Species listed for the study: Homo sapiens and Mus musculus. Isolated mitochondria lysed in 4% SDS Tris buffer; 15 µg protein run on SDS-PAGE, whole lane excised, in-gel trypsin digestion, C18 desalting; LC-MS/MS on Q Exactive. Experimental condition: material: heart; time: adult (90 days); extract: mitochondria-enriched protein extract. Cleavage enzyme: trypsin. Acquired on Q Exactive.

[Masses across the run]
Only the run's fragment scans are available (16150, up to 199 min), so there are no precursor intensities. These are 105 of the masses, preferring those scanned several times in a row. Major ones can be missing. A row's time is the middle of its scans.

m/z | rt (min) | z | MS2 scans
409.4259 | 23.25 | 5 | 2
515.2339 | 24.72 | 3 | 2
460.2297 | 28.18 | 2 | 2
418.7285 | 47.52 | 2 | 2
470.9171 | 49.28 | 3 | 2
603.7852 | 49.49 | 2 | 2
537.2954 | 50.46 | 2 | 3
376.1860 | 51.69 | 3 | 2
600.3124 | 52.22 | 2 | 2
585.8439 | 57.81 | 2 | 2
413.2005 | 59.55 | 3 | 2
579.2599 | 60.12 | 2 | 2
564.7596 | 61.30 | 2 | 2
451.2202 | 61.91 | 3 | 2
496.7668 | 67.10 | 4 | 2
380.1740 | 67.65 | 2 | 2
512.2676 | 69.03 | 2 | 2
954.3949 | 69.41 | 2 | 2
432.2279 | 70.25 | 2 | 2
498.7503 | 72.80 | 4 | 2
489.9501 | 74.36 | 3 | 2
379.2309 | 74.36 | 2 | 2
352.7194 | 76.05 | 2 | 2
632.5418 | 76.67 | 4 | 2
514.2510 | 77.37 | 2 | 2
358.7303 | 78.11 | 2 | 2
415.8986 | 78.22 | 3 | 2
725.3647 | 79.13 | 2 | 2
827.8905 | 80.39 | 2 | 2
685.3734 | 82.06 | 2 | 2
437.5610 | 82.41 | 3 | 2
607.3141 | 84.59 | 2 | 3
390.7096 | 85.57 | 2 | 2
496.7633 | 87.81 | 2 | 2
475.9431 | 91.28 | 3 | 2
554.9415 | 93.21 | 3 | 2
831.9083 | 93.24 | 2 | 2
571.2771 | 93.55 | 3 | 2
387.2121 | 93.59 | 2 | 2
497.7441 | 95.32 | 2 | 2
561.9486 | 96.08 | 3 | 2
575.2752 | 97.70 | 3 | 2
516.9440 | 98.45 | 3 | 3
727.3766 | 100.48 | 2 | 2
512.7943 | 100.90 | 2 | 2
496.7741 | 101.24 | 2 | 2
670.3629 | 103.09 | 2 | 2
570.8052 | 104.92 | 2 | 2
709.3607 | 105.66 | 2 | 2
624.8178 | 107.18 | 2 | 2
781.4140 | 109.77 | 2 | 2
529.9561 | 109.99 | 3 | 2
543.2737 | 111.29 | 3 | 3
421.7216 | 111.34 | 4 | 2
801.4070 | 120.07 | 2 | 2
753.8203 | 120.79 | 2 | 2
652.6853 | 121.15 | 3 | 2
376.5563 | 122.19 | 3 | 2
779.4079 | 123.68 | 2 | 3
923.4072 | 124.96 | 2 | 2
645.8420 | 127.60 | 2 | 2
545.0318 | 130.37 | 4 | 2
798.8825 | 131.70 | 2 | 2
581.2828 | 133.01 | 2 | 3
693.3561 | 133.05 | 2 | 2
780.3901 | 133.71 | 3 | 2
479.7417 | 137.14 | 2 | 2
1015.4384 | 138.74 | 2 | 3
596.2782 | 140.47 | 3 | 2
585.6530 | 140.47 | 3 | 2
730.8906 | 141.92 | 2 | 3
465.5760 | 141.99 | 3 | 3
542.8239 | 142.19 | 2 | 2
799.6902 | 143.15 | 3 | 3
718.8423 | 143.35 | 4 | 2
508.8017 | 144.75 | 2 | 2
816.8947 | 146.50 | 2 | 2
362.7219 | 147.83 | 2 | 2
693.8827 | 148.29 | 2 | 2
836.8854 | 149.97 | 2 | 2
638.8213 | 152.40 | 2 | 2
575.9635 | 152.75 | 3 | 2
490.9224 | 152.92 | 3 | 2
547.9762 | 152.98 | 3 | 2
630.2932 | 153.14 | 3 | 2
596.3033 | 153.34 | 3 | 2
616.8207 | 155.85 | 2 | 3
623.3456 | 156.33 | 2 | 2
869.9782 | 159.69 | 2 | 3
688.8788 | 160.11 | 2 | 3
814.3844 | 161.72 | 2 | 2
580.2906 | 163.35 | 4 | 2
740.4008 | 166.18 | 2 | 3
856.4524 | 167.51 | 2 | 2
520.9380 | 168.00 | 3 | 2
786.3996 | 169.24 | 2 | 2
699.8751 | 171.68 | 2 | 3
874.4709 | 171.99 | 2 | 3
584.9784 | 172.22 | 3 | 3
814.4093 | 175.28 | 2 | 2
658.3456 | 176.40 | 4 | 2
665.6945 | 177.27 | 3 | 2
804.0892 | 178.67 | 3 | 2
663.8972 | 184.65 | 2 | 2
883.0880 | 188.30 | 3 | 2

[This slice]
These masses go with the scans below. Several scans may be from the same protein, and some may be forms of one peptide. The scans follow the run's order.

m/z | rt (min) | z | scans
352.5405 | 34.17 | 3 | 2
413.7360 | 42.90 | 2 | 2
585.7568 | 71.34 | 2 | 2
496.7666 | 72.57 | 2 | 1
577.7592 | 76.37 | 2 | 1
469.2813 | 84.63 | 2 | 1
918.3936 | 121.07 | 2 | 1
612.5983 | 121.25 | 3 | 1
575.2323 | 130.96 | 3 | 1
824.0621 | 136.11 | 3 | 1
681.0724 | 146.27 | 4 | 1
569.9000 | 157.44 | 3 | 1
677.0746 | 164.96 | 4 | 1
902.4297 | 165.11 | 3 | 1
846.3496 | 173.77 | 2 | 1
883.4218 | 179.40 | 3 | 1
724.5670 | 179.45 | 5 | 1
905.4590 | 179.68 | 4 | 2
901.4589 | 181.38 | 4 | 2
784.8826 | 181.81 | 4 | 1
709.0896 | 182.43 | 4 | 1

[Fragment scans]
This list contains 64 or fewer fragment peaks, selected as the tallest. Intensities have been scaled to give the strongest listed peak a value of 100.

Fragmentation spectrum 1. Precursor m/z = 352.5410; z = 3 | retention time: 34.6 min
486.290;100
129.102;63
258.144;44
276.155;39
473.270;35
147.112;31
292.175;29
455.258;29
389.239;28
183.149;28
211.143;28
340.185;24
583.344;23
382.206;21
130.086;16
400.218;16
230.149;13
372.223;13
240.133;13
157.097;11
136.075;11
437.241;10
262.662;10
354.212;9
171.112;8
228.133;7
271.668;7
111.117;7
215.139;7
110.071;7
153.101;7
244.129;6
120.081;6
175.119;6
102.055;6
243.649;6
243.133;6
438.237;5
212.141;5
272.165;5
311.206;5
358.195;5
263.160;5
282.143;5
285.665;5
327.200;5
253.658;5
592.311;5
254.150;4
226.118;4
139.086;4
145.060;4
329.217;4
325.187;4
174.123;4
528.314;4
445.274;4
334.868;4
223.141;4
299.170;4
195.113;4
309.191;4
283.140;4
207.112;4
Identified fragments: y1+ (147.112) | y2+ (276.155) | y3+ (389.239) | y4+ (486.290) | y4++ (243.649) | y5+ (583.344) | y5++ (292.175) | b2+ (230.149) | b3+ (329.217) | b5+ (473.270) | b6++ (285.665) | b9++ (455.258) | y1-H2O+ (129.102) | y1-NH3+ (130.086) | y2-H2O+ (258.144) | b2-H2O+ (212.141) | b3-H2O+ (311.206) | b5-H2O++ (228.133) | b7-H2O++ (325.187) | a5+ (445.274) | GS internal (145.060) | VG internal (157.097) | PL-CO internal (183.149) | PP internal (195.113) | PL internal (211.143) | LE-CO internal (215.139) | VGS-H2O internal (226.118) | LE internal (243.133) | VGS internal (244.129) | SPP internal (282.143) | PLE internal (340.185) | KVGS internal (372.223) | PPLE internal (437.241) | immonium E (102.055)
Rank 1: TKVGSPPLEK
Certainty: 99%
Other contenders: -
Source protein: Trifunctional enzyme subunit beta, mitochondrial (Hadhb, Q99JY0)

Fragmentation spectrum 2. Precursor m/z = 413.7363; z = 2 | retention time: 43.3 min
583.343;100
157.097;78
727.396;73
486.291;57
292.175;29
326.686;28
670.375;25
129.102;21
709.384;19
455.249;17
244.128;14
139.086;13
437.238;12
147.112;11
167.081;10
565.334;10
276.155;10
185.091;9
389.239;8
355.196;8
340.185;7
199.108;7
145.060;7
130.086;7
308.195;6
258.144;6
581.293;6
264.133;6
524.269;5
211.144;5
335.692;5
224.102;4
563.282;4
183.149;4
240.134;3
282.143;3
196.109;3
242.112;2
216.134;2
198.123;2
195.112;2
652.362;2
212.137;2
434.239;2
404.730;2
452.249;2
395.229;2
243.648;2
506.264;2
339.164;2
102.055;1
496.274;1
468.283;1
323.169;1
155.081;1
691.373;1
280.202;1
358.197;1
Against scan 1, this peptide measures about 229.14 Da lighter. Recurring here: that scan's y1+, y2+, y3+, y4+, y4++, y5+ and y5++. Shifted by that mass: scan 1's b5+ to 244.128 (b3+ here).
Identified fragments: y1+ (147.112) | y2+ (276.155) | y3+ (389.239) | y4+ (486.291) | y4++ (243.648) | y5+ (583.343) | y5++ (292.175) | y6+ (670.375) | y6++ (335.692) | y7+ (727.396) | b2+ (157.097) | b3+ (244.128) | y1-NH3+ (130.086) | y2-H2O+ (258.144) | y4-H2O+ (468.283) | y5-H2O+ (565.334) | y6-H2O+ (652.362) | y6-H2O++ (326.686) | y7-H2O+ (709.384) | y7-H2O++ (355.196) | b2-H2O+ (139.086) | b4-H2O+ (323.169) | a2+ (129.102) | a3+ (216.134) | prec-H2O++ (404.730) | GS internal (145.060) | SP-H2O internal (167.081) | PL-CO internal (183.149) | SP internal (185.091) | PP internal (195.112) | PL internal (211.144) | GSP-H2O internal (224.102) | GSP internal (242.112) | SPP-H2O internal (264.133) | SPP internal (282.143) | PPL internal (308.195) | GSPP internal (339.164) | PLE internal (340.185) | SPPL internal (395.229) | PPLE internal (437.238) | immonium E (102.055)
Rank 1: VGSPPLEK
Certainty: 99%
Other contenders: -
Source protein: Trifunctional enzyme subunit beta, mitochondrial (Hadhb, Q99JY0)

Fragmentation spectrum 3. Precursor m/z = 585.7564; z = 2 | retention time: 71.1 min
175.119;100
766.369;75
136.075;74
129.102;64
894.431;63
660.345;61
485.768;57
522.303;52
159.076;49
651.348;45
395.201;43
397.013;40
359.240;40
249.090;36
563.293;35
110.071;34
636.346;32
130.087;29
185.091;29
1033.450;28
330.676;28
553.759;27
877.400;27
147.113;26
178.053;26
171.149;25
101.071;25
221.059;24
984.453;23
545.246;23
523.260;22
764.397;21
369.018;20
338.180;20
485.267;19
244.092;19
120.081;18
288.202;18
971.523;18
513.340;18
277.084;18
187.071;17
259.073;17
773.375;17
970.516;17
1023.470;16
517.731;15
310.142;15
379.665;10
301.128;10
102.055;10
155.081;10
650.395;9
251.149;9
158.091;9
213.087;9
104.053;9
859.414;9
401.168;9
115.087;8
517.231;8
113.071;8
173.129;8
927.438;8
Identified fragments: y1+ (175.119) | y2+ (288.202) | y3+ (359.240) | y4+ (522.303) | y5+ (651.348) | y6+ (766.369) | y7+ (894.431) | y8+ (1023.470) | b2+ (277.084) | y1-NH3+ (158.091) | y7-NH3+ (877.400) | b2-CH4SO+ (213.087) | b2-H2O+ (259.073) | a2+ (249.090) | prec-CH4SO++ (553.759) | immonium Q (101.071) | immonium E (102.055) | immonium M (104.053) | immonium Y (136.075)
Rank 1: M[+15.9949]EQDEYALR
Certainty: 99%
Other contenders: -
Source protein: Trifunctional enzyme subunit beta, mitochondrial (Hadhb, Q99JY0)

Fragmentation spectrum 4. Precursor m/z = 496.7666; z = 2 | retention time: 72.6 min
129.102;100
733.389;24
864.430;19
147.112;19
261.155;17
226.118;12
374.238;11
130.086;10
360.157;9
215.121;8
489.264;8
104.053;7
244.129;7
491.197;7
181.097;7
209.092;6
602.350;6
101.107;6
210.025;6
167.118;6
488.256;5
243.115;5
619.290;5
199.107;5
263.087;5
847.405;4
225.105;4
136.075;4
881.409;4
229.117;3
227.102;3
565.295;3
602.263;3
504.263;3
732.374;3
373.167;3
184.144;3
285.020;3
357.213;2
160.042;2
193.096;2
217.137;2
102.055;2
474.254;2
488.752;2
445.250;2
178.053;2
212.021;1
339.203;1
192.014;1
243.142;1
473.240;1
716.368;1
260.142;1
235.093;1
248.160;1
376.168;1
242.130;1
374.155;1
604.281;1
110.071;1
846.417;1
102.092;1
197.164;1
Identified fragments: y1+ (147.112) | y2+ (261.155) | y3+ (374.238) | y4+ (489.264) | y5+ (602.350) | y6+ (733.389) | y7+ (864.430) | b2+ (260.142) | b4+ (504.263) | b5+ (619.290) | b6+ (732.374) | b7+ (846.417) | y1-H2O+ (129.102) | y1-NH3+ (130.086) | y2-H2O+ (243.142) | y2-NH3+ (244.129) | y3-NH3+ (357.213) | y6-NH3+ (716.368) | y7-NH3+ (847.405) | b2-H2O+ (242.130) | b2-NH3+ (243.115) | b3-H2O+ (373.167) | b3-NH3+ (374.155) | b5-NH3+ (602.263) | a1+ (101.107) | prec-NH3++ (488.256) | LD internal (229.117) | MM-CO internal (235.093) | MM internal (263.087) | MLD internal (360.157) | MML internal (376.168) | MLDL internal (473.240) | MMLD internal (491.197) | immonium M (104.053)
Rank 1: KMMLDLNK
Certainty: 99%
Other contenders: -
Source protein: Trifunctional enzyme subunit beta, mitochondrial (Hadhb, Q99JY0)

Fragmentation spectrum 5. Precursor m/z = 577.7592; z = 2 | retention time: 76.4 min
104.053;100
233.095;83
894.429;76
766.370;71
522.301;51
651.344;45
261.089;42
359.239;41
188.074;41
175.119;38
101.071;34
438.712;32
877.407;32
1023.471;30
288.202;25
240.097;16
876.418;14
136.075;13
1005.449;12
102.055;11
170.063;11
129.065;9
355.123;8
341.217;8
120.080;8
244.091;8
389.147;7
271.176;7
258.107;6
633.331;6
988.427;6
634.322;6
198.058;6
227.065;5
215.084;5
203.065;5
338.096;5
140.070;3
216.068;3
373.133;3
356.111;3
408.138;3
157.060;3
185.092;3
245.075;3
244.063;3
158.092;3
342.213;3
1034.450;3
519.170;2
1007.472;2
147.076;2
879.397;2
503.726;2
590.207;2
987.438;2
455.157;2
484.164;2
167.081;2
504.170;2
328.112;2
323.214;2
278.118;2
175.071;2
Relative to scan 3, this peptide measures about 15.99 Da lighter. Shared peaks include that scan's y1+, y2+, y3+, y4+, y5+, y6+, y7+ and y8+. Moved by the same mass: that scan's b2+ to 261.089.
Identified fragments: y1+ (175.119) | y2+ (288.202) | y3+ (359.239) | y4+ (522.301) | y5+ (651.344) | y6+ (766.370) | y7+ (894.429) | y8+ (1023.471) | b2+ (261.089) | b3+ (389.147) | b4+ (504.170) | y1-NH3+ (158.092) | y2-NH3+ (271.176) | y3-NH3+ (342.213) | y5-H2O+ (633.331) | y5-NH3+ (634.322) | y7-H2O+ (876.418) | y7-NH3+ (877.407) | y7-H2O++ (438.712) | y8-NH3++ (503.726) | a2+ (233.095) | DE-H2O internal (227.065) | EQ-H2O internal (240.097) | QD internal (244.091) | DE internal (245.075) | EQ internal (258.107) | EQD-H2O internal (355.123) | EQD internal (373.133) | DEY internal (408.138) | immonium Q (101.071) | immonium E (102.055) | immonium M (104.053) | immonium Y (136.075)
Rank 1: MEQDEYALR
Certainty: 99%
Other contenders: -
Source protein: Trifunctional enzyme subunit beta, mitochondrial (Hadhb, Q99JY0)

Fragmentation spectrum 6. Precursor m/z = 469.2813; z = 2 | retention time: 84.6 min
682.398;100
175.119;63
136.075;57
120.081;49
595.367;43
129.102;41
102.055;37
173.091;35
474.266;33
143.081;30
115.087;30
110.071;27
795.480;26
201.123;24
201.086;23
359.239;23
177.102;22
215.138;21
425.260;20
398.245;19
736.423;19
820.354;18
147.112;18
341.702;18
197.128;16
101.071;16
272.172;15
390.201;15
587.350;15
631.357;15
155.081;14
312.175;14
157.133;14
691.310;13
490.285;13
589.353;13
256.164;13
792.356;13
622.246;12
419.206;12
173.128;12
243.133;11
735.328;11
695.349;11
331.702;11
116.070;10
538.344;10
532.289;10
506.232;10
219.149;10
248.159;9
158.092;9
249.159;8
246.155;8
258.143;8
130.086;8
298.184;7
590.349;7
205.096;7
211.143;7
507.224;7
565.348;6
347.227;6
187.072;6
Identified fragments: y1+ (175.119) | y2+ (312.175) | y3+ (425.260) | y4+ (538.344) | y5+ (595.367) | y5++ (298.184) | y6+ (682.398) | y6++ (341.702) | y7+ (795.480) | y7++ (398.245) | b2+ (143.081) | b3+ (256.164) | y1-NH3+ (158.092) | a2+ (115.087) | LSG internal (258.143) | immonium H (110.071)
Rank 1: AALSGLLHR
Certainty: 99%
Other contenders: -
Source protein: Trifunctional enzyme subunit beta, mitochondrial (Hadhb, Q99JY0)

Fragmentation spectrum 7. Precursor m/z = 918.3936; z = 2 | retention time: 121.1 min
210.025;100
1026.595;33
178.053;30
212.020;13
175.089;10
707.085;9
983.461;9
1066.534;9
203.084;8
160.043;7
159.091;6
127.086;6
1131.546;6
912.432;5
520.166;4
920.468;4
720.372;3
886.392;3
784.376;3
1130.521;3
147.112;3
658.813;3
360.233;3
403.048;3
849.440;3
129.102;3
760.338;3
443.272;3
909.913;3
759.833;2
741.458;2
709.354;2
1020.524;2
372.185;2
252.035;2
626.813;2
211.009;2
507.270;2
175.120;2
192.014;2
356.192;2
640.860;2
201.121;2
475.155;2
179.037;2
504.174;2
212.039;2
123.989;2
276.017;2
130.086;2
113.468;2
Identified fragments: y1+ (147.112) | y3+ (360.233) | y4+ (507.270) | y6+ (784.376) | y7+ (912.432) | y8+ (983.461) | y9+ (1130.521) | y10++ (658.813) | y12++ (759.833) | b2+ (203.084) | b5+ (520.166) | y1-H2O+ (129.102) | y1-NH3+ (130.086) | y4-CH4SO+ (443.272) | y6-CH4SO+ (720.372) | y9-CH4SO+ (1066.534) | y10-CH4SO++ (626.813) | a2+ (175.089) | prec-CH4SO++ (886.392) | immonium W (159.091) | y12++ M+1 (760.338)
Rank 1: AMDSDWFAQNYM[+15.9949]GRK
Certainty: 99%
Other contenders: -
Source protein: Trifunctional enzyme subunit beta, mitochondrial (Hadhb, Q99JY0)

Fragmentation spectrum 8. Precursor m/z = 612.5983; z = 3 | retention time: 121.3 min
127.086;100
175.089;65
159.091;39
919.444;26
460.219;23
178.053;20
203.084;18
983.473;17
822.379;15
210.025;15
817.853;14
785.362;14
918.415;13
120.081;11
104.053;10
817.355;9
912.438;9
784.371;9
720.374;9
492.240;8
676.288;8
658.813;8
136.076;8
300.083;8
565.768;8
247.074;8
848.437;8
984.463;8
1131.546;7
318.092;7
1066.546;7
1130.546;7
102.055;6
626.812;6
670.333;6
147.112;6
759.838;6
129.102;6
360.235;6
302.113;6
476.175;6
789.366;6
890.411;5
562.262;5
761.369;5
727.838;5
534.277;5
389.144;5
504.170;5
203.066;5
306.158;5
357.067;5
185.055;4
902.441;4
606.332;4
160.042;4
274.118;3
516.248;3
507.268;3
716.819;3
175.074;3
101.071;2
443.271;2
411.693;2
Same neutral mass as scan 7, in a different charge state and at about the same time. Recurring here: scan 7's y3+, y4+, y6+, y7+, y8+, y9+, y10++ and y12++.
Identified fragments: y1+ (147.112) | y3+ (360.235) | y4+ (507.268) | y5+ (670.333) | y6+ (784.371) | y7+ (912.438) | y8+ (983.473) | y8++ (492.240) | y9+ (1130.546) | y9++ (565.768) | y10++ (658.813) | y12++ (759.838) | y13++ (817.355) | b2+ (203.084) | y1-H2O+ (129.102) | y4-CH4SO+ (443.271) | y5-CH4SO+ (606.332) | y6-CH4SO+ (720.374) | y7-CH4SO+ (848.437) | y9-CH4SO+ (1066.546) | y10-CH4SO++ (626.812) | y12-CH4SO++ (727.838) | a2+ (175.089) | DSD-H2O internal (300.083) | DSD internal (318.092) | SDW internal (389.144) | DSDW internal (504.170) | immonium Q (101.071) | immonium M (104.053) | immonium F (120.081) | immonium Y (136.076) | immonium W (159.091) | y13++ M+1 (817.853) | y9+ M+1 (1131.546)
Rank 1: AMDSDWFAQNYM[+15.9949]GRK
Certainty: 99%
Other contenders: -
Source protein: Trifunctional enzyme subunit beta, mitochondrial (Hadhb, Q99JY0)

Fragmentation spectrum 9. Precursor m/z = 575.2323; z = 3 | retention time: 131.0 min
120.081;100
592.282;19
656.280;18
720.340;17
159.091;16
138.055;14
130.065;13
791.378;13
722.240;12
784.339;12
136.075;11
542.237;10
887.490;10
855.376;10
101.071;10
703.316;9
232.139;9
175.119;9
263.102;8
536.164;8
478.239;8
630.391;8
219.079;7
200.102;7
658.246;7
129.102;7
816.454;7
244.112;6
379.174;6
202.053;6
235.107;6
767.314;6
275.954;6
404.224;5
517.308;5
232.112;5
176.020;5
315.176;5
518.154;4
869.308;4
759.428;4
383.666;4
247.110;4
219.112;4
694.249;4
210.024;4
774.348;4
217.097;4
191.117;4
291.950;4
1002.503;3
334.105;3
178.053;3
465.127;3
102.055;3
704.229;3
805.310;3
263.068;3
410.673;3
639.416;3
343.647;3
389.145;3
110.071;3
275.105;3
Identified fragments: y1+ (175.119) | y2+ (232.139) | y3+ (379.174) | y4+ (542.237) | y5+ (656.280) | y6+ (784.339) | y7+ (855.376) | b2+ (219.079) | b3+ (334.105) | b5+ (536.164) | b6+ (722.240) | b7+ (869.308) | y3-CH4SO+ (315.176) | y4-CH4SO+ (478.239) | y5-CH4SO+ (592.282) | y6-CH4SO+ (720.340) | y6-NH3+ (767.314) | y7-CH4SO+ (791.378) | b5-H2O+ (518.154) | b6-CH4SO+ (658.246) | b6-H2O+ (704.229) | b7-CH4SO+ (805.310) | a6+ (694.249) | FA-CO internal (191.117) | AQ internal (200.102) | FA internal (219.112) | M[+15.9949]D internal (263.068) | SDW internal (389.145) | M[+15.9949]DSD internal (465.127) | immonium Q (101.071) | immonium F (120.081) | immonium Y (136.075) | immonium W (159.091)
Rank 1: AM[+15.9949]DSDWFAQNYM[+15.9949]GR
Certainty: 99%
Other contenders: -
Source protein: Trifunctional enzyme subunit beta, mitochondrial (Hadhb, Q99JY0)

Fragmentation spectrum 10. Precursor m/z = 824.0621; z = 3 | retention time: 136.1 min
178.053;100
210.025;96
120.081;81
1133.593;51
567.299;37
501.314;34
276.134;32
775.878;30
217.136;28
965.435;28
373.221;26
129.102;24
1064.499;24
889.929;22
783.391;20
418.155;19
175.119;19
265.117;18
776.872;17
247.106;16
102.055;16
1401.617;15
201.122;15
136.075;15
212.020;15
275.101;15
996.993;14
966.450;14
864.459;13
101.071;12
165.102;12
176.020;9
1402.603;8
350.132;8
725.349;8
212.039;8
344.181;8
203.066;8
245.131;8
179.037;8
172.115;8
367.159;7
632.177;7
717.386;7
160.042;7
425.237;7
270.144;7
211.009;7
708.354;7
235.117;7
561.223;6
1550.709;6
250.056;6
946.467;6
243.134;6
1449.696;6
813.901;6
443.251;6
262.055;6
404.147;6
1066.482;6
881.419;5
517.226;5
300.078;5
Identified fragments: y1+ (175.119) | y3+ (373.221) | y4+ (501.314) | y6+ (717.386) | y7+ (864.459) | y10+ (1133.593) | y10++ (567.299) | y13+ (1449.696) | y13++ (725.349) | y14++ (775.878) | y16++ (889.929) | y17++ (946.467) | y18++ (996.993) | b2+ (203.066) | b3+ (350.132) | y16-NH3++ (881.419) | b5-H2O+ (561.223) | PAT internal (270.144) | TLE internal (344.181) | TSND internal (418.155) | TLEV internal (443.251) | immonium Q (101.071) | immonium E (102.055) | immonium F (120.081)
Rank 1: SDFQTLEVTSNDPATFTDKPTR
Certainty: 99%
Other contenders: -
Source protein: Platelet endothelial cell adhesion molecule (Pecam1, Q08481)

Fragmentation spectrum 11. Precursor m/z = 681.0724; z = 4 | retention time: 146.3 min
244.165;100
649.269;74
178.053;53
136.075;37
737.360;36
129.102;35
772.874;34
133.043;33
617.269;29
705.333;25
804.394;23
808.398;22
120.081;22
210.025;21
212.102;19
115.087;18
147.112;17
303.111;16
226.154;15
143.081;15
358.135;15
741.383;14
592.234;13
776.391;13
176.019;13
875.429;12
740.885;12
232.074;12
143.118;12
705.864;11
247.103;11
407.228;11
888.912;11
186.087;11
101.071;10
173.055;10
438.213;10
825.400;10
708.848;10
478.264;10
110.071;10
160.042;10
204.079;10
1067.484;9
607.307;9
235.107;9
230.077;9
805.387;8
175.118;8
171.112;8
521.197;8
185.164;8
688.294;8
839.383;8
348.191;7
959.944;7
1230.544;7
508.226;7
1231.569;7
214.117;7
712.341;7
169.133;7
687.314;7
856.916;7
Identified fragments: y1+ (147.112) | y2+ (244.165) | y3+ (407.228) | y4+ (478.264) | y5+ (607.307) | y13++ (708.848) | y14++ (737.360) | y15++ (772.874) | y16++ (808.398) | b2+ (173.055) | b3+ (230.077) | b4+ (358.135) | b5+ (521.197) | b6+ (592.234) | b8+ (804.394) | b9+ (875.429) | y1-H2O+ (129.102) | y2-H2O+ (226.154) | y15-CH4SO++ (740.885) | b7-H2O+ (687.314) | b7-NH3+ (688.294) | b13-H2O+ (1230.544) | a8+ (776.391) | AA-CO internal (115.087) | AA internal (143.081) | VA-CO internal (143.118) | VA internal (171.112) | GQ internal (186.087) | AC[+57.0215]-CO internal (204.079) | AC[+57.0215] internal (232.074) | YA internal (235.107) | AAC[+57.0215] internal (303.111) | YAL internal (348.191) | immonium Q (101.071) | immonium H (110.071) | immonium C(cam) (133.043) | immonium Y (136.075) | y15-CH4SO++ M+1 (741.383)
Rank 1: DGGQYALVAAC[+57.0215]AAGGQGHAM[+15.9949]IVEAYPK
Certainty: 99%
Other contenders: -
Source protein: Trifunctional enzyme subunit beta, mitochondrial (Hadhb, Q99JY0)

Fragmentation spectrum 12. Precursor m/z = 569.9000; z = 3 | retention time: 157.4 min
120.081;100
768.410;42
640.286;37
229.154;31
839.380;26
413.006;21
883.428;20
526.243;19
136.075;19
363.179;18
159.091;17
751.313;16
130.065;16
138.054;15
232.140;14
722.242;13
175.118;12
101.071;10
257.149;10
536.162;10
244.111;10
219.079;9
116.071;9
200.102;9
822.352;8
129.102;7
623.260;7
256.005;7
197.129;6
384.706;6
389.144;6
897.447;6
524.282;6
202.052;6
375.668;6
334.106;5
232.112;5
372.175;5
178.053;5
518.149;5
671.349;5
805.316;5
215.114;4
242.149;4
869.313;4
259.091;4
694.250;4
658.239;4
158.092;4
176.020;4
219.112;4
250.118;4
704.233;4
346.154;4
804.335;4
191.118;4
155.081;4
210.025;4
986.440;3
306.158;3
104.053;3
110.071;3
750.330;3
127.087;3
Against scan 9, this peptide measures about 16.00 Da lighter. The peaks in common include that scan's b2+, b3+, b5+, b6+, b7+, y1+ and y2+. Moved by the same mass: that scan's y3+ to 363.179, y4+ to 526.243, y5+ to 640.286, y7+ to 839.380.
Identified fragments: y1+ (175.118) | y2+ (232.140) | y3+ (363.179) | y4+ (526.243) | y5+ (640.286) | y7+ (839.380) | y8+ (986.440) | b2+ (219.079) | b3+ (334.106) | b5+ (536.162) | b6+ (722.242) | b7+ (869.313) | y1-NH3+ (158.092) | y2-NH3+ (215.114) | y3-NH3+ (346.154) | y5-NH3+ (623.260) | y6-NH3+ (751.313) | y7-NH3+ (822.352) | b2-CH4SO+ (155.081) | b5-H2O+ (518.149) | b6-H2O+ (704.233) | b7-CH4SO+ (805.316) | a6+ (694.250) | FA-CO internal (191.118) | AQ internal (200.102) | FA internal (219.112) | SDW internal (389.144) | immonium Q (101.071) | immonium M (104.053) | immonium F (120.081) | immonium Y (136.075) | immonium W (159.091)
Rank 1: AM[+15.9949]DSDWFAQNYMGR
Certainty: 99%
Other contenders: -
Source protein: Trifunctional enzyme subunit beta, mitochondrial (Hadhb, Q99JY0)

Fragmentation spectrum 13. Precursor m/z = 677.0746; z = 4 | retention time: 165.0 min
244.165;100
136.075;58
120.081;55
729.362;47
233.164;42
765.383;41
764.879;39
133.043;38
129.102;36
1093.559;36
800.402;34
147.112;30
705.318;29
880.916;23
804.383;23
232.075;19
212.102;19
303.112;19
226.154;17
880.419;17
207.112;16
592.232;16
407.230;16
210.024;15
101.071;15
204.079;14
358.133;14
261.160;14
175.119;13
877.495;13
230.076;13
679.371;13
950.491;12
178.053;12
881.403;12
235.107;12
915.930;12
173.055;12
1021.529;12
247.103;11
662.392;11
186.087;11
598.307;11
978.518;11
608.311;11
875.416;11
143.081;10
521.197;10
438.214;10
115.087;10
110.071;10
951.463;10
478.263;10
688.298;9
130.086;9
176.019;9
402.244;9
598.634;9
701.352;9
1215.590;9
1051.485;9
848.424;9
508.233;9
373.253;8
Compared with scan 11, the neutral mass is about 15.99 Da lighter. Recurring here: that scan's b5+, b6+, b8+, b9+, y1+, y2+, y3+ and y4+. Moved by the same mass, divided by the ion's charge: scan 11's y14++ to 729.362, y15++ to 764.879, y16++ to 800.402.
Identified fragments: y1+ (147.112) | y2+ (244.165) | y3+ (407.230) | y4+ (478.263) | y8+ (950.491) | y9+ (1021.529) | y11++ (608.311) | y14++ (729.362) | y15++ (764.879) | y16++ (800.402) | y17++ (880.419) | y18++ (915.930) | y19++ (951.463) | b2+ (173.055) | b3+ (230.076) | b4+ (358.133) | b5+ (521.197) | b6+ (592.232) | b7+ (705.318) | b8+ (804.383) | b9+ (875.416) | y1-H2O+ (129.102) | y1-NH3+ (130.086) | y2-H2O+ (226.154) | b7-NH3+ (688.298) | AA-CO internal (115.087) | AA internal (143.081) | GQ internal (186.087) | AC[+57.0215]-CO internal (204.079) | YA-CO internal (207.112) | AC[+57.0215] internal (232.075) | YA internal (235.107) | AAC[+57.0215] internal (303.112) | immonium Q (101.071) | immonium H (110.071) | immonium C(cam) (133.043) | immonium Y (136.075) | y15++ M+1 (765.383) | y17++ M+1 (880.916)
Rank 1: DGGQYALVAAC[+57.0215]AAGGQGHAMIVEAYPK
Certainty: 99%
Other contenders: -
Source protein: Trifunctional enzyme subunit beta, mitochondrial (Hadhb, Q99JY0)

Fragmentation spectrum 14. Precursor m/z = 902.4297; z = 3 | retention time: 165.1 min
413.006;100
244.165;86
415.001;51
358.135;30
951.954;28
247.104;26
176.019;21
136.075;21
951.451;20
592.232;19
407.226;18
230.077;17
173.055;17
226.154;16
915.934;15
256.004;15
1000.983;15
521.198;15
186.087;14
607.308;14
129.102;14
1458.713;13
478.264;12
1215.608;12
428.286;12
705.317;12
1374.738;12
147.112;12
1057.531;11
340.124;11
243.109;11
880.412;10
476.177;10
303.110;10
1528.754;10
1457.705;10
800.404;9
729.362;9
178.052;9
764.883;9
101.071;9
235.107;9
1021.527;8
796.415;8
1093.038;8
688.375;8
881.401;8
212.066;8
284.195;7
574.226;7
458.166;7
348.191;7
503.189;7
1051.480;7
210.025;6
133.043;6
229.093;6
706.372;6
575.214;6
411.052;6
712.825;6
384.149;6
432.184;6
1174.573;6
Same neutral mass as scan 13, in a different charge state and at about the same time. Recurring here: that scan's y4+, y9+, y14++, y15++, y16++, y17++, y18++ and y19++.
Identified fragments: y1+ (147.112) | y2+ (244.165) | y3+ (407.226) | y4+ (478.264) | y5+ (607.308) | y6+ (706.372) | y9+ (1021.527) | y11+ (1215.608) | y14+ (1457.705) | y14++ (729.362) | y15+ (1528.754) | y15++ (764.883) | y16++ (800.404) | y17++ (880.412) | y18++ (915.934) | y19++ (951.451) | y20++ (1000.983) | y21++ (1057.531) | y22++ (1093.038) | y23++ (1174.573) | b2+ (173.055) | b3+ (230.077) | b4+ (358.135) | b5+ (521.198) | b6+ (592.232) | b7+ (705.317) | y1-H2O+ (129.102) | y2-H2O+ (226.154) | b3-H2O+ (212.066) | b4-H2O+ (340.124) | b5-H2O+ (503.189) | b6-H2O+ (574.226) | b6-NH3+ (575.214) | GQ internal (186.087) | YA internal (235.107) | GGQ internal (243.109) | ALV internal (284.195) | AAC[+57.0215] internal (303.110) | YAL internal (348.191) | immonium Q (101.071) | immonium C(cam) (133.043) | immonium Y (136.075) | y19++ M+1 (951.954) | y14+ M+1 (1458.713)
Rank 1: DGGQYALVAAC[+57.0215]AAGGQGHAMIVEAYPK
Certainty: 99%
Other contenders: -
Source protein: Trifunctional enzyme subunit beta, mitochondrial (Hadhb, Q99JY0)

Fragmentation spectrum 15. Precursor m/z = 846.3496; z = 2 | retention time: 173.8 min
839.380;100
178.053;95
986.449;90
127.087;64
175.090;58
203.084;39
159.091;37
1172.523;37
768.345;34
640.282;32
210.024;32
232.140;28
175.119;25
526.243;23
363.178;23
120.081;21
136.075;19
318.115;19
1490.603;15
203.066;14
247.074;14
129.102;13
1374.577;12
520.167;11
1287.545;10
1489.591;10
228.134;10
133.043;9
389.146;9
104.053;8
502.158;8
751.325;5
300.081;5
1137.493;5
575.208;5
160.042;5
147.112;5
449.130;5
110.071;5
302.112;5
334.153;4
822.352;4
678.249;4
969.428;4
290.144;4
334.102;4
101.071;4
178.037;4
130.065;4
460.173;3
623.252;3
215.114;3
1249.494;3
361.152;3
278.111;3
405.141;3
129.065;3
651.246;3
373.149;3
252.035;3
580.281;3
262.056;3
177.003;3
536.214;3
Compared with scan 12, this peptide measures about 15.99 Da lighter. The peaks in common include that scan's y1+, y2+, y3+, y4+, y5+, y7+ and y8+. Moved by the same mass: scan 12's b2+ to 203.084, b3+ to 318.115, b5+ to 520.167.
Identified fragments: y1+ (175.119) | y2+ (232.140) | y3+ (363.178) | y4+ (526.243) | y5+ (640.282) | y6+ (768.345) | y7+ (839.380) | y8+ (986.449) | y9+ (1172.523) | y10+ (1287.545) | y11+ (1374.577) | y12+ (1489.591) | b2+ (203.084) | b3+ (318.115) | b4+ (405.141) | b5+ (520.167) | y2-NH3+ (215.114) | y5-NH3+ (623.252) | y6-NH3+ (751.325) | y7-NH3+ (822.352) | y8-NH3+ (969.428) | b5-H2O+ (502.158) | a2+ (175.090) | DS internal (203.066) | MD internal (247.074) | NY internal (278.111) | DW internal (302.112) | MDS internal (334.102) | WF internal (334.153) | SDW internal (389.146) | MDSD internal (449.130) | SDWF internal (536.214) | immonium Q (101.071) | immonium M (104.053) | immonium F (120.081) | immonium Y (136.075) | immonium W (159.091) | y12+ M+1 (1490.603)
Rank 1: AMDSDWFAQNYMGR
Certainty: 99%
Other contenders: -
Source protein: Trifunctional enzyme subunit beta, mitochondrial (Hadhb, Q99JY0)

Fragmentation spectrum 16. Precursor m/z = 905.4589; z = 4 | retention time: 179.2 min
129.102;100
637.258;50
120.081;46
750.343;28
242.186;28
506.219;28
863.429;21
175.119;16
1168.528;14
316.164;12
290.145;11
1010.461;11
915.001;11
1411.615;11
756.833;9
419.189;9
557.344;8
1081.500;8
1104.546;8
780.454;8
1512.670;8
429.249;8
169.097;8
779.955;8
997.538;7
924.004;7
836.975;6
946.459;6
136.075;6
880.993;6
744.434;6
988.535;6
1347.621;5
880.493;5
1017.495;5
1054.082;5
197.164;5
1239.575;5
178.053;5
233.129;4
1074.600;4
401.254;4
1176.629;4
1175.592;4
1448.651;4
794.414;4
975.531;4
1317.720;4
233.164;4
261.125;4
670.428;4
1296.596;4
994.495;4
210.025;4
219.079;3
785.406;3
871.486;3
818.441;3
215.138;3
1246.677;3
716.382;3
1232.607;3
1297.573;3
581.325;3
Identified fragments: y1+ (175.119) | y2+ (290.145) | y3+ (419.189) | y4+ (506.219) | y5+ (637.258) | y6+ (750.343) | y7+ (863.429) | y8+ (1010.461) | y9+ (1081.500) | y10+ (1168.528) | y11+ (1239.575) | y12+ (1296.596) | y13+ (1411.615) | y14+ (1512.670) | y14++ (756.833) | b2+ (242.186) | b5+ (557.344) | b6+ (670.428) | b14++ (744.434) | b15++ (779.955) | b16++ (836.975) | b17++ (880.493) | b18++ (924.004) | b19++ (997.538) | b20++ (1054.082) | y8-CH4SO+ (946.459) | y9-CH4SO+ (1017.495) | y13-CH4SO+ (1347.621) | b17-H2O++ (871.486) | b18-H2O++ (915.001) | b19-H2O++ (988.535) | PA internal (169.097) | LT internal (215.138) | AM[+15.9949] internal (219.079) | PY-CO internal (233.129) | PY internal (261.125) | PAF internal (316.164) | PAFI internal (429.249) | immonium F (120.081) | immonium Y (136.075) | b15++ M+1 (780.454) | b17++ M+1 (880.993)
Rank 1: LKPAFIKPYGTVTAANSSFLTDGASAM[+15.9949]LIMSEDR
Certainty: 98%
Other contenders: -
Source protein: Trifunctional enzyme subunit beta, mitochondrial (Hadhb, Q99JY0)

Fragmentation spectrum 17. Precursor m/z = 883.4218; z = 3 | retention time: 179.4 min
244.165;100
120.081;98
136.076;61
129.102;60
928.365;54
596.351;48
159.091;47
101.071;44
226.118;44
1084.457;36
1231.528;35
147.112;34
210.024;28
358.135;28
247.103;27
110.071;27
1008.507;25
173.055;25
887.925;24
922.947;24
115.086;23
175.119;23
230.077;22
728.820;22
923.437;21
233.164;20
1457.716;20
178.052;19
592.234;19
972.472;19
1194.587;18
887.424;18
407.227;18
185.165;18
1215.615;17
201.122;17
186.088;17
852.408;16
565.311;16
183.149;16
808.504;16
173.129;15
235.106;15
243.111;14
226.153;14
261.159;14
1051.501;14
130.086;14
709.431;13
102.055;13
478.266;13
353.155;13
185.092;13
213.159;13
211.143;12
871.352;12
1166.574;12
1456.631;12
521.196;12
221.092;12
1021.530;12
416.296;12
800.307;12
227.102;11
Relative to scan 14, this peptide measures about 57.02 Da lighter. The peaks in common include that scan's b6+, y1+, y2+, y3+, y4+, y9+, y11+ and y14+. Shifted by that mass, divided by the ion's charge: that scan's y18++ to 887.424, y19++ to 922.947, y20++ to 972.472.
Identified fragments: y1+ (147.112) | y2+ (244.165) | y3+ (407.227) | y4+ (478.266) | y9+ (1021.530) | y11+ (1215.615) | y14+ (1457.716) | y18++ (887.424) | y19++ (922.947) | y20++ (972.472) | b2+ (173.055) | b3+ (230.077) | b4+ (358.135) | b5+ (521.196) | b6+ (592.234) | y1-H2O+ (129.102) | y1-NH3+ (130.086) | y2-H2O+ (226.153) | b14-NH3+ (1231.528) | AGG internal (186.088) | immonium Q (101.071) | immonium E (102.055) | immonium H (110.071) | immonium Y (136.076) | y18++ M+1 (887.925)
Rank 1: DGGQYALVAACAAGGQGHAMIVEAYPK
Certainty: 99%
Other contenders: -
Source protein: Trifunctional enzyme subunit beta, mitochondrial (Hadhb, Q99JY0)

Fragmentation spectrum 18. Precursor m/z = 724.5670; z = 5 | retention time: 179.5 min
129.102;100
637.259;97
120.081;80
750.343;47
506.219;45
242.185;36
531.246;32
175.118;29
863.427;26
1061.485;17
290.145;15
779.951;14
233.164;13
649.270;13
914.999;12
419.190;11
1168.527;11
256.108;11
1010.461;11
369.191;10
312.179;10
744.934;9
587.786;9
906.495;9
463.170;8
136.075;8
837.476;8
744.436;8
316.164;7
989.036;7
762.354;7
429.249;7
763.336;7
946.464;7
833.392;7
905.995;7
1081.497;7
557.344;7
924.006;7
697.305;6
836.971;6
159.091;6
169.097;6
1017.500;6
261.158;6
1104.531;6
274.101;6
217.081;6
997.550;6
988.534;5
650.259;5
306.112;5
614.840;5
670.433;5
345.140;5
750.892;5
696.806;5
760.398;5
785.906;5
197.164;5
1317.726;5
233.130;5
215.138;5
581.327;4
Same neutral mass as scan 16, in a different charge state and at about the same time. Recurring here: that scan's y3+, y4+, y5+, y6+, y7+, y8+, y9+ and y10+.
Identified fragments: y1+ (175.118) | y2+ (290.145) | y3+ (419.190) | y4+ (506.219) | y5+ (637.259) | y6+ (750.343) | y7+ (863.427) | y8+ (1010.461) | y9+ (1081.497) | y10+ (1168.527) | b2+ (242.185) | b5+ (557.344) | b6+ (670.433) | b14++ (744.436) | b15++ (779.951) | b16++ (836.971) | b18++ (924.006) | y8-CH4SO+ (946.464) | y9-CH4SO+ (1017.500) | y10-CH4SO+ (1104.531) | y13-H2O++ (697.305) | b18-H2O++ (914.999) | b19-H2O++ (988.534) | PA internal (169.097) | LT internal (215.138) | TD internal (217.081) | FI-CO internal (233.164) | FI internal (261.158) | TDG internal (274.101) | SAM[+15.9949] internal (306.112) | PAF internal (316.164) | TDGA internal (345.140) | PAFI internal (429.249) | immonium F (120.081) | immonium Y (136.075) | b14++ M+1 (744.934) | b16++ M+1 (837.476) | b19-H2O++ M+1 (989.036)
Rank 1: LKPAFIKPYGTVTAANSSFLTDGASAM[+15.9949]LIMSEDR
Certainty: 98%
Other contenders: -
Source protein: Trifunctional enzyme subunit beta, mitochondrial (Hadhb, Q99JY0)

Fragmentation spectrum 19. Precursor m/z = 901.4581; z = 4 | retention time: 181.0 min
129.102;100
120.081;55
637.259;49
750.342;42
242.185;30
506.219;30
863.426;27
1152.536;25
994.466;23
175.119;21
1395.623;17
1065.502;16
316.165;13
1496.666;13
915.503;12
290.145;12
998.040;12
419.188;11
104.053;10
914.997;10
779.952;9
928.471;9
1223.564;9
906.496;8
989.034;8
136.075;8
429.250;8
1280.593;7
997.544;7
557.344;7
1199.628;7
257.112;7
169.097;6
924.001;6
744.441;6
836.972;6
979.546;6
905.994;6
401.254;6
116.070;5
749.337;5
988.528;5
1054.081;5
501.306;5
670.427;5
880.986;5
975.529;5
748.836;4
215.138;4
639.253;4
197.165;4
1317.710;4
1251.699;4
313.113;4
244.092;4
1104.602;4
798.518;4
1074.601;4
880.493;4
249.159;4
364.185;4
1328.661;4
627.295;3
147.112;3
Compared with scan 18, the neutral mass is about 16.00 Da lighter. Recurring here: scan 18's b18++, y1+, y2+, y3+, y4+, y5+, y6+ and y7+. Shifted by that mass: scan 18's y8+ to 994.466, y9+ to 1065.502, y10+ to 1152.536.
Identified fragments: y1+ (175.119) | y2+ (290.145) | y3+ (419.188) | y4+ (506.219) | y5+ (637.259) | y6+ (750.342) | y7+ (863.426) | y8+ (994.466) | y9+ (1065.502) | y10+ (1152.536) | y11+ (1223.564) | y12+ (1280.593) | y13+ (1395.623) | y14+ (1496.666) | y14++ (748.836) | b2+ (242.185) | b5+ (557.344) | b6+ (670.427) | b7+ (798.518) | b15++ (779.952) | b16++ (836.972) | b17++ (880.493) | b18++ (924.001) | b19++ (997.544) | b20++ (1054.081) | b21++ (1104.602) | b18-H2O++ (914.997) | b19-H2O++ (988.528) | b19-NH3++ (989.034) | PA internal (169.097) | LT internal (215.138) | DGA internal (244.092) | PAF internal (316.165) | PAFI internal (429.250) | immonium M (104.053) | immonium F (120.081) | immonium Y (136.075) | y14++ M+1 (749.337) | b18-H2O++ M+1 (915.503) | b19++ M+1 (998.040)
Rank 1: LKPAFIKPYGTVTAANSSFLTDGASAMLIMSEDR
Certainty: 98%
Other contenders: -
Source protein: Trifunctional enzyme subunit beta, mitochondrial (Hadhb, Q99JY0)

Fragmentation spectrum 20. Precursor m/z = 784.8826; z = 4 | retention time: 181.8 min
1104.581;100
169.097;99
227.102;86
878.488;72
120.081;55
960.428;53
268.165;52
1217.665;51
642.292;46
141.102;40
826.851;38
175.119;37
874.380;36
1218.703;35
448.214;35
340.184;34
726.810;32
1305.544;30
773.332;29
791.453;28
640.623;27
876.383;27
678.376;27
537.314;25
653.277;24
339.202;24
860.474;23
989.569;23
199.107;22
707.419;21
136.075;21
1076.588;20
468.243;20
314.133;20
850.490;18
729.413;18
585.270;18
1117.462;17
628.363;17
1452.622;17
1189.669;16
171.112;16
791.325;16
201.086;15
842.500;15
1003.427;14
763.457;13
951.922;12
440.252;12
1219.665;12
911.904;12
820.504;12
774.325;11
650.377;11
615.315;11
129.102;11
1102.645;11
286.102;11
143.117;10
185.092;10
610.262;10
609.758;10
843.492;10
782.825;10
Identified fragments: y1+ (175.119) | y4+ (448.214) | y5+ (585.270) | y6+ (642.292) | y7+ (773.332) | y8+ (874.380) | y9+ (1003.427) | y10+ (1117.462) | y11++ (609.758) | y12+ (1305.544) | y12++ (653.277) | y13+ (1452.622) | y13++ (726.810) | y14++ (791.325) | y15++ (826.851) | y16++ (876.383) | y17++ (911.904) | y18++ (960.428) | y18+++ (640.623) | b5+ (678.376) | b6+ (791.453) | b7+ (878.488) | b9+ (1104.581) | b10+ (1217.665) | y14-NH3++ (782.825) | y18-NH3++ (951.922) | b7-H2O+ (860.474) | a5+ (650.377) | a6+ (763.457) | a7+ (850.490) | a9+ (1076.588) | a10+ (1189.669) | PA-CO internal (141.102) | AV-CO internal (143.117) | PA internal (169.097) | AV internal (171.112) | SP internal (185.092) | PE-CO internal (199.107) | AE internal (201.086) | PE internal (227.102) | PAV internal (268.165) | SPE internal (314.133) | PAVA internal (339.202) | PEL internal (340.184) | PAVAE internal (468.243) | PAVAEF internal (615.315) | immonium F (120.081) | y11++ M+1 (610.262)
Rank 1: FRLNFLSPELPAVAEFSTNETMGHSADR
Certainty: 99%
Other contenders: -
Source protein: Trifunctional enzyme subunit beta, mitochondrial (Hadhb, Q99JY0)
Another precursor seems to contribute: DTSYLFITGPEVVK, charge 2, m/z 784.91; its peaks: y6+ (628.363) | y7+ (729.413) | y8+ (842.500) | y9+ (989.569) | y10+ (1102.645)

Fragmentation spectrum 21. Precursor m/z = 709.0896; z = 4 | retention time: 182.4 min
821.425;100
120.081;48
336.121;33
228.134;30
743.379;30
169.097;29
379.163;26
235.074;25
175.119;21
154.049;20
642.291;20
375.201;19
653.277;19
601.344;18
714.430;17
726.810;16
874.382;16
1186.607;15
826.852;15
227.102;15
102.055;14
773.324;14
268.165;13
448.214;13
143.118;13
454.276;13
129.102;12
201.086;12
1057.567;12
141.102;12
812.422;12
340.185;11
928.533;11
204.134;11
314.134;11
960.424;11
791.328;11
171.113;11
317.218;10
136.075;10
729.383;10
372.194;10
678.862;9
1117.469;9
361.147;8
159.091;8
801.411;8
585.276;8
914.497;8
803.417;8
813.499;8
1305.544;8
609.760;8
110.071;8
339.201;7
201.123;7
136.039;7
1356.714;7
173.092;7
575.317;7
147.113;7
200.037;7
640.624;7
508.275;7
Relative to scan 20, the neutral mass is about 303.17 Da lighter. Shared peaks include scan 20's y11++, y12+, y12++, y13++, y14++, y15++, y18++ and y18+++. Shifted by that mass: scan 20's b5+ to 375.201 (b3+ here), b7+ to 575.317 (b5+ here), b9+ to 801.411 (b7+ here), b10+ to 914.497 (b8+ here).
Identified fragments: y1+ (175.119) | y4+ (448.214) | y5+ (585.276) | y6+ (642.291) | y8+ (874.382) | y10+ (1117.469) | y11++ (609.760) | y12+ (1305.544) | y12++ (653.277) | y13++ (726.810) | y14++ (791.328) | y15++ (826.852) | y18++ (960.424) | y18+++ (640.624) | b2+ (228.134) | b3+ (375.201) | b5+ (575.317) | b7+ (801.411) | b8+ (914.497) | PAV internal (268.165) | SPE internal (314.134) | PAVA internal (339.201) | PEL internal (340.185) | PELPA internal (508.275) | immonium E (102.055) | immonium H (110.071) | immonium F (120.081)
Rank 1: LNFLSPELPAVAEFSTNETMGHSADR
Certainty: 99%
Other contenders: -
Source protein: Trifunctional enzyme subunit beta, mitochondrial (Hadhb, Q99JY0)

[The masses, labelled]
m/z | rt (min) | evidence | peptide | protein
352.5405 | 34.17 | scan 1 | TKVGSPPLEK | Hadhb
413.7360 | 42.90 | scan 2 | VGSPPLEK | Hadhb
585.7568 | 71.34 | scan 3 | M[+15.9949]EQDEYALR | Hadhb
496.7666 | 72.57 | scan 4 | KMMLDLNK | Hadhb
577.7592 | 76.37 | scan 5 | MEQDEYALR | Hadhb
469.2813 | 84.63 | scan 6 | AALSGLLHR | Hadhb
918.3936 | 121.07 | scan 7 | AMDSDWFAQNYM[+15.9949]GRK | Hadhb
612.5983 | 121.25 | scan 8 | AMDSDWFAQNYM[+15.9949]GRK | Hadhb
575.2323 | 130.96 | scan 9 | AM[+15.9949]DSDWFAQNYM[+15.9949]GR | Hadhb
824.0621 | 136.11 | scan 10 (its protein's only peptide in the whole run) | SDFQTLEVTSNDPATFTDKPTR | Pecam1 (rests on one peptide)
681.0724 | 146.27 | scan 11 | DGGQYALVAAC[+57.0215]AAGGQGHAM[+15.9949]IVEAYPK | Hadhb
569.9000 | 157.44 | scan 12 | AM[+15.9949]DSDWFAQNYMGR | Hadhb
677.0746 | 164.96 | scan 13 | DGGQYALVAAC[+57.0215]AAGGQGHAMIVEAYPK | Hadhb
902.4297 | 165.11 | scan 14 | DGGQYALVAAC[+57.0215]AAGGQGHAMIVEAYPK | Hadhb
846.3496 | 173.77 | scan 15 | AMDSDWFAQNYMGR | Hadhb
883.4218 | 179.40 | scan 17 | DGGQYALVAACAAGGQGHAMIVEAYPK | Hadhb
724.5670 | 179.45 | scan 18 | LKPAFIKPYGTVTAANSSFLTDGASAM[+15.9949]LIMSEDR | Hadhb
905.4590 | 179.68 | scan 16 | LKPAFIKPYGTVTAANSSFLTDGASAM[+15.9949]LIMSEDR | Hadhb
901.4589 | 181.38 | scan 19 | LKPAFIKPYGTVTAANSSFLTDGASAMLIMSEDR | Hadhb
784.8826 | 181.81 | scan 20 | FRLNFLSPELPAVAEFSTNETMGHSADR | Hadhb
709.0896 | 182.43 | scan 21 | LNFLSPELPAVAEFSTNETMGHSADR | Hadhb

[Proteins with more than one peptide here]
- Scans 1, 2, 3, 4, 5, 6, 7, 8, 9, 11, 12, 13, 14, 15, 16, 17, 18, 19, 20 and 21: 11 peptides of Trifunctional enzyme subunit beta, mitochondrial (Hadhb, Q99JY0). These scans cover residues 83-91, 182-189, 203-230, 240-248, 293-326, 393-417 and 449-475 of its 475 residues.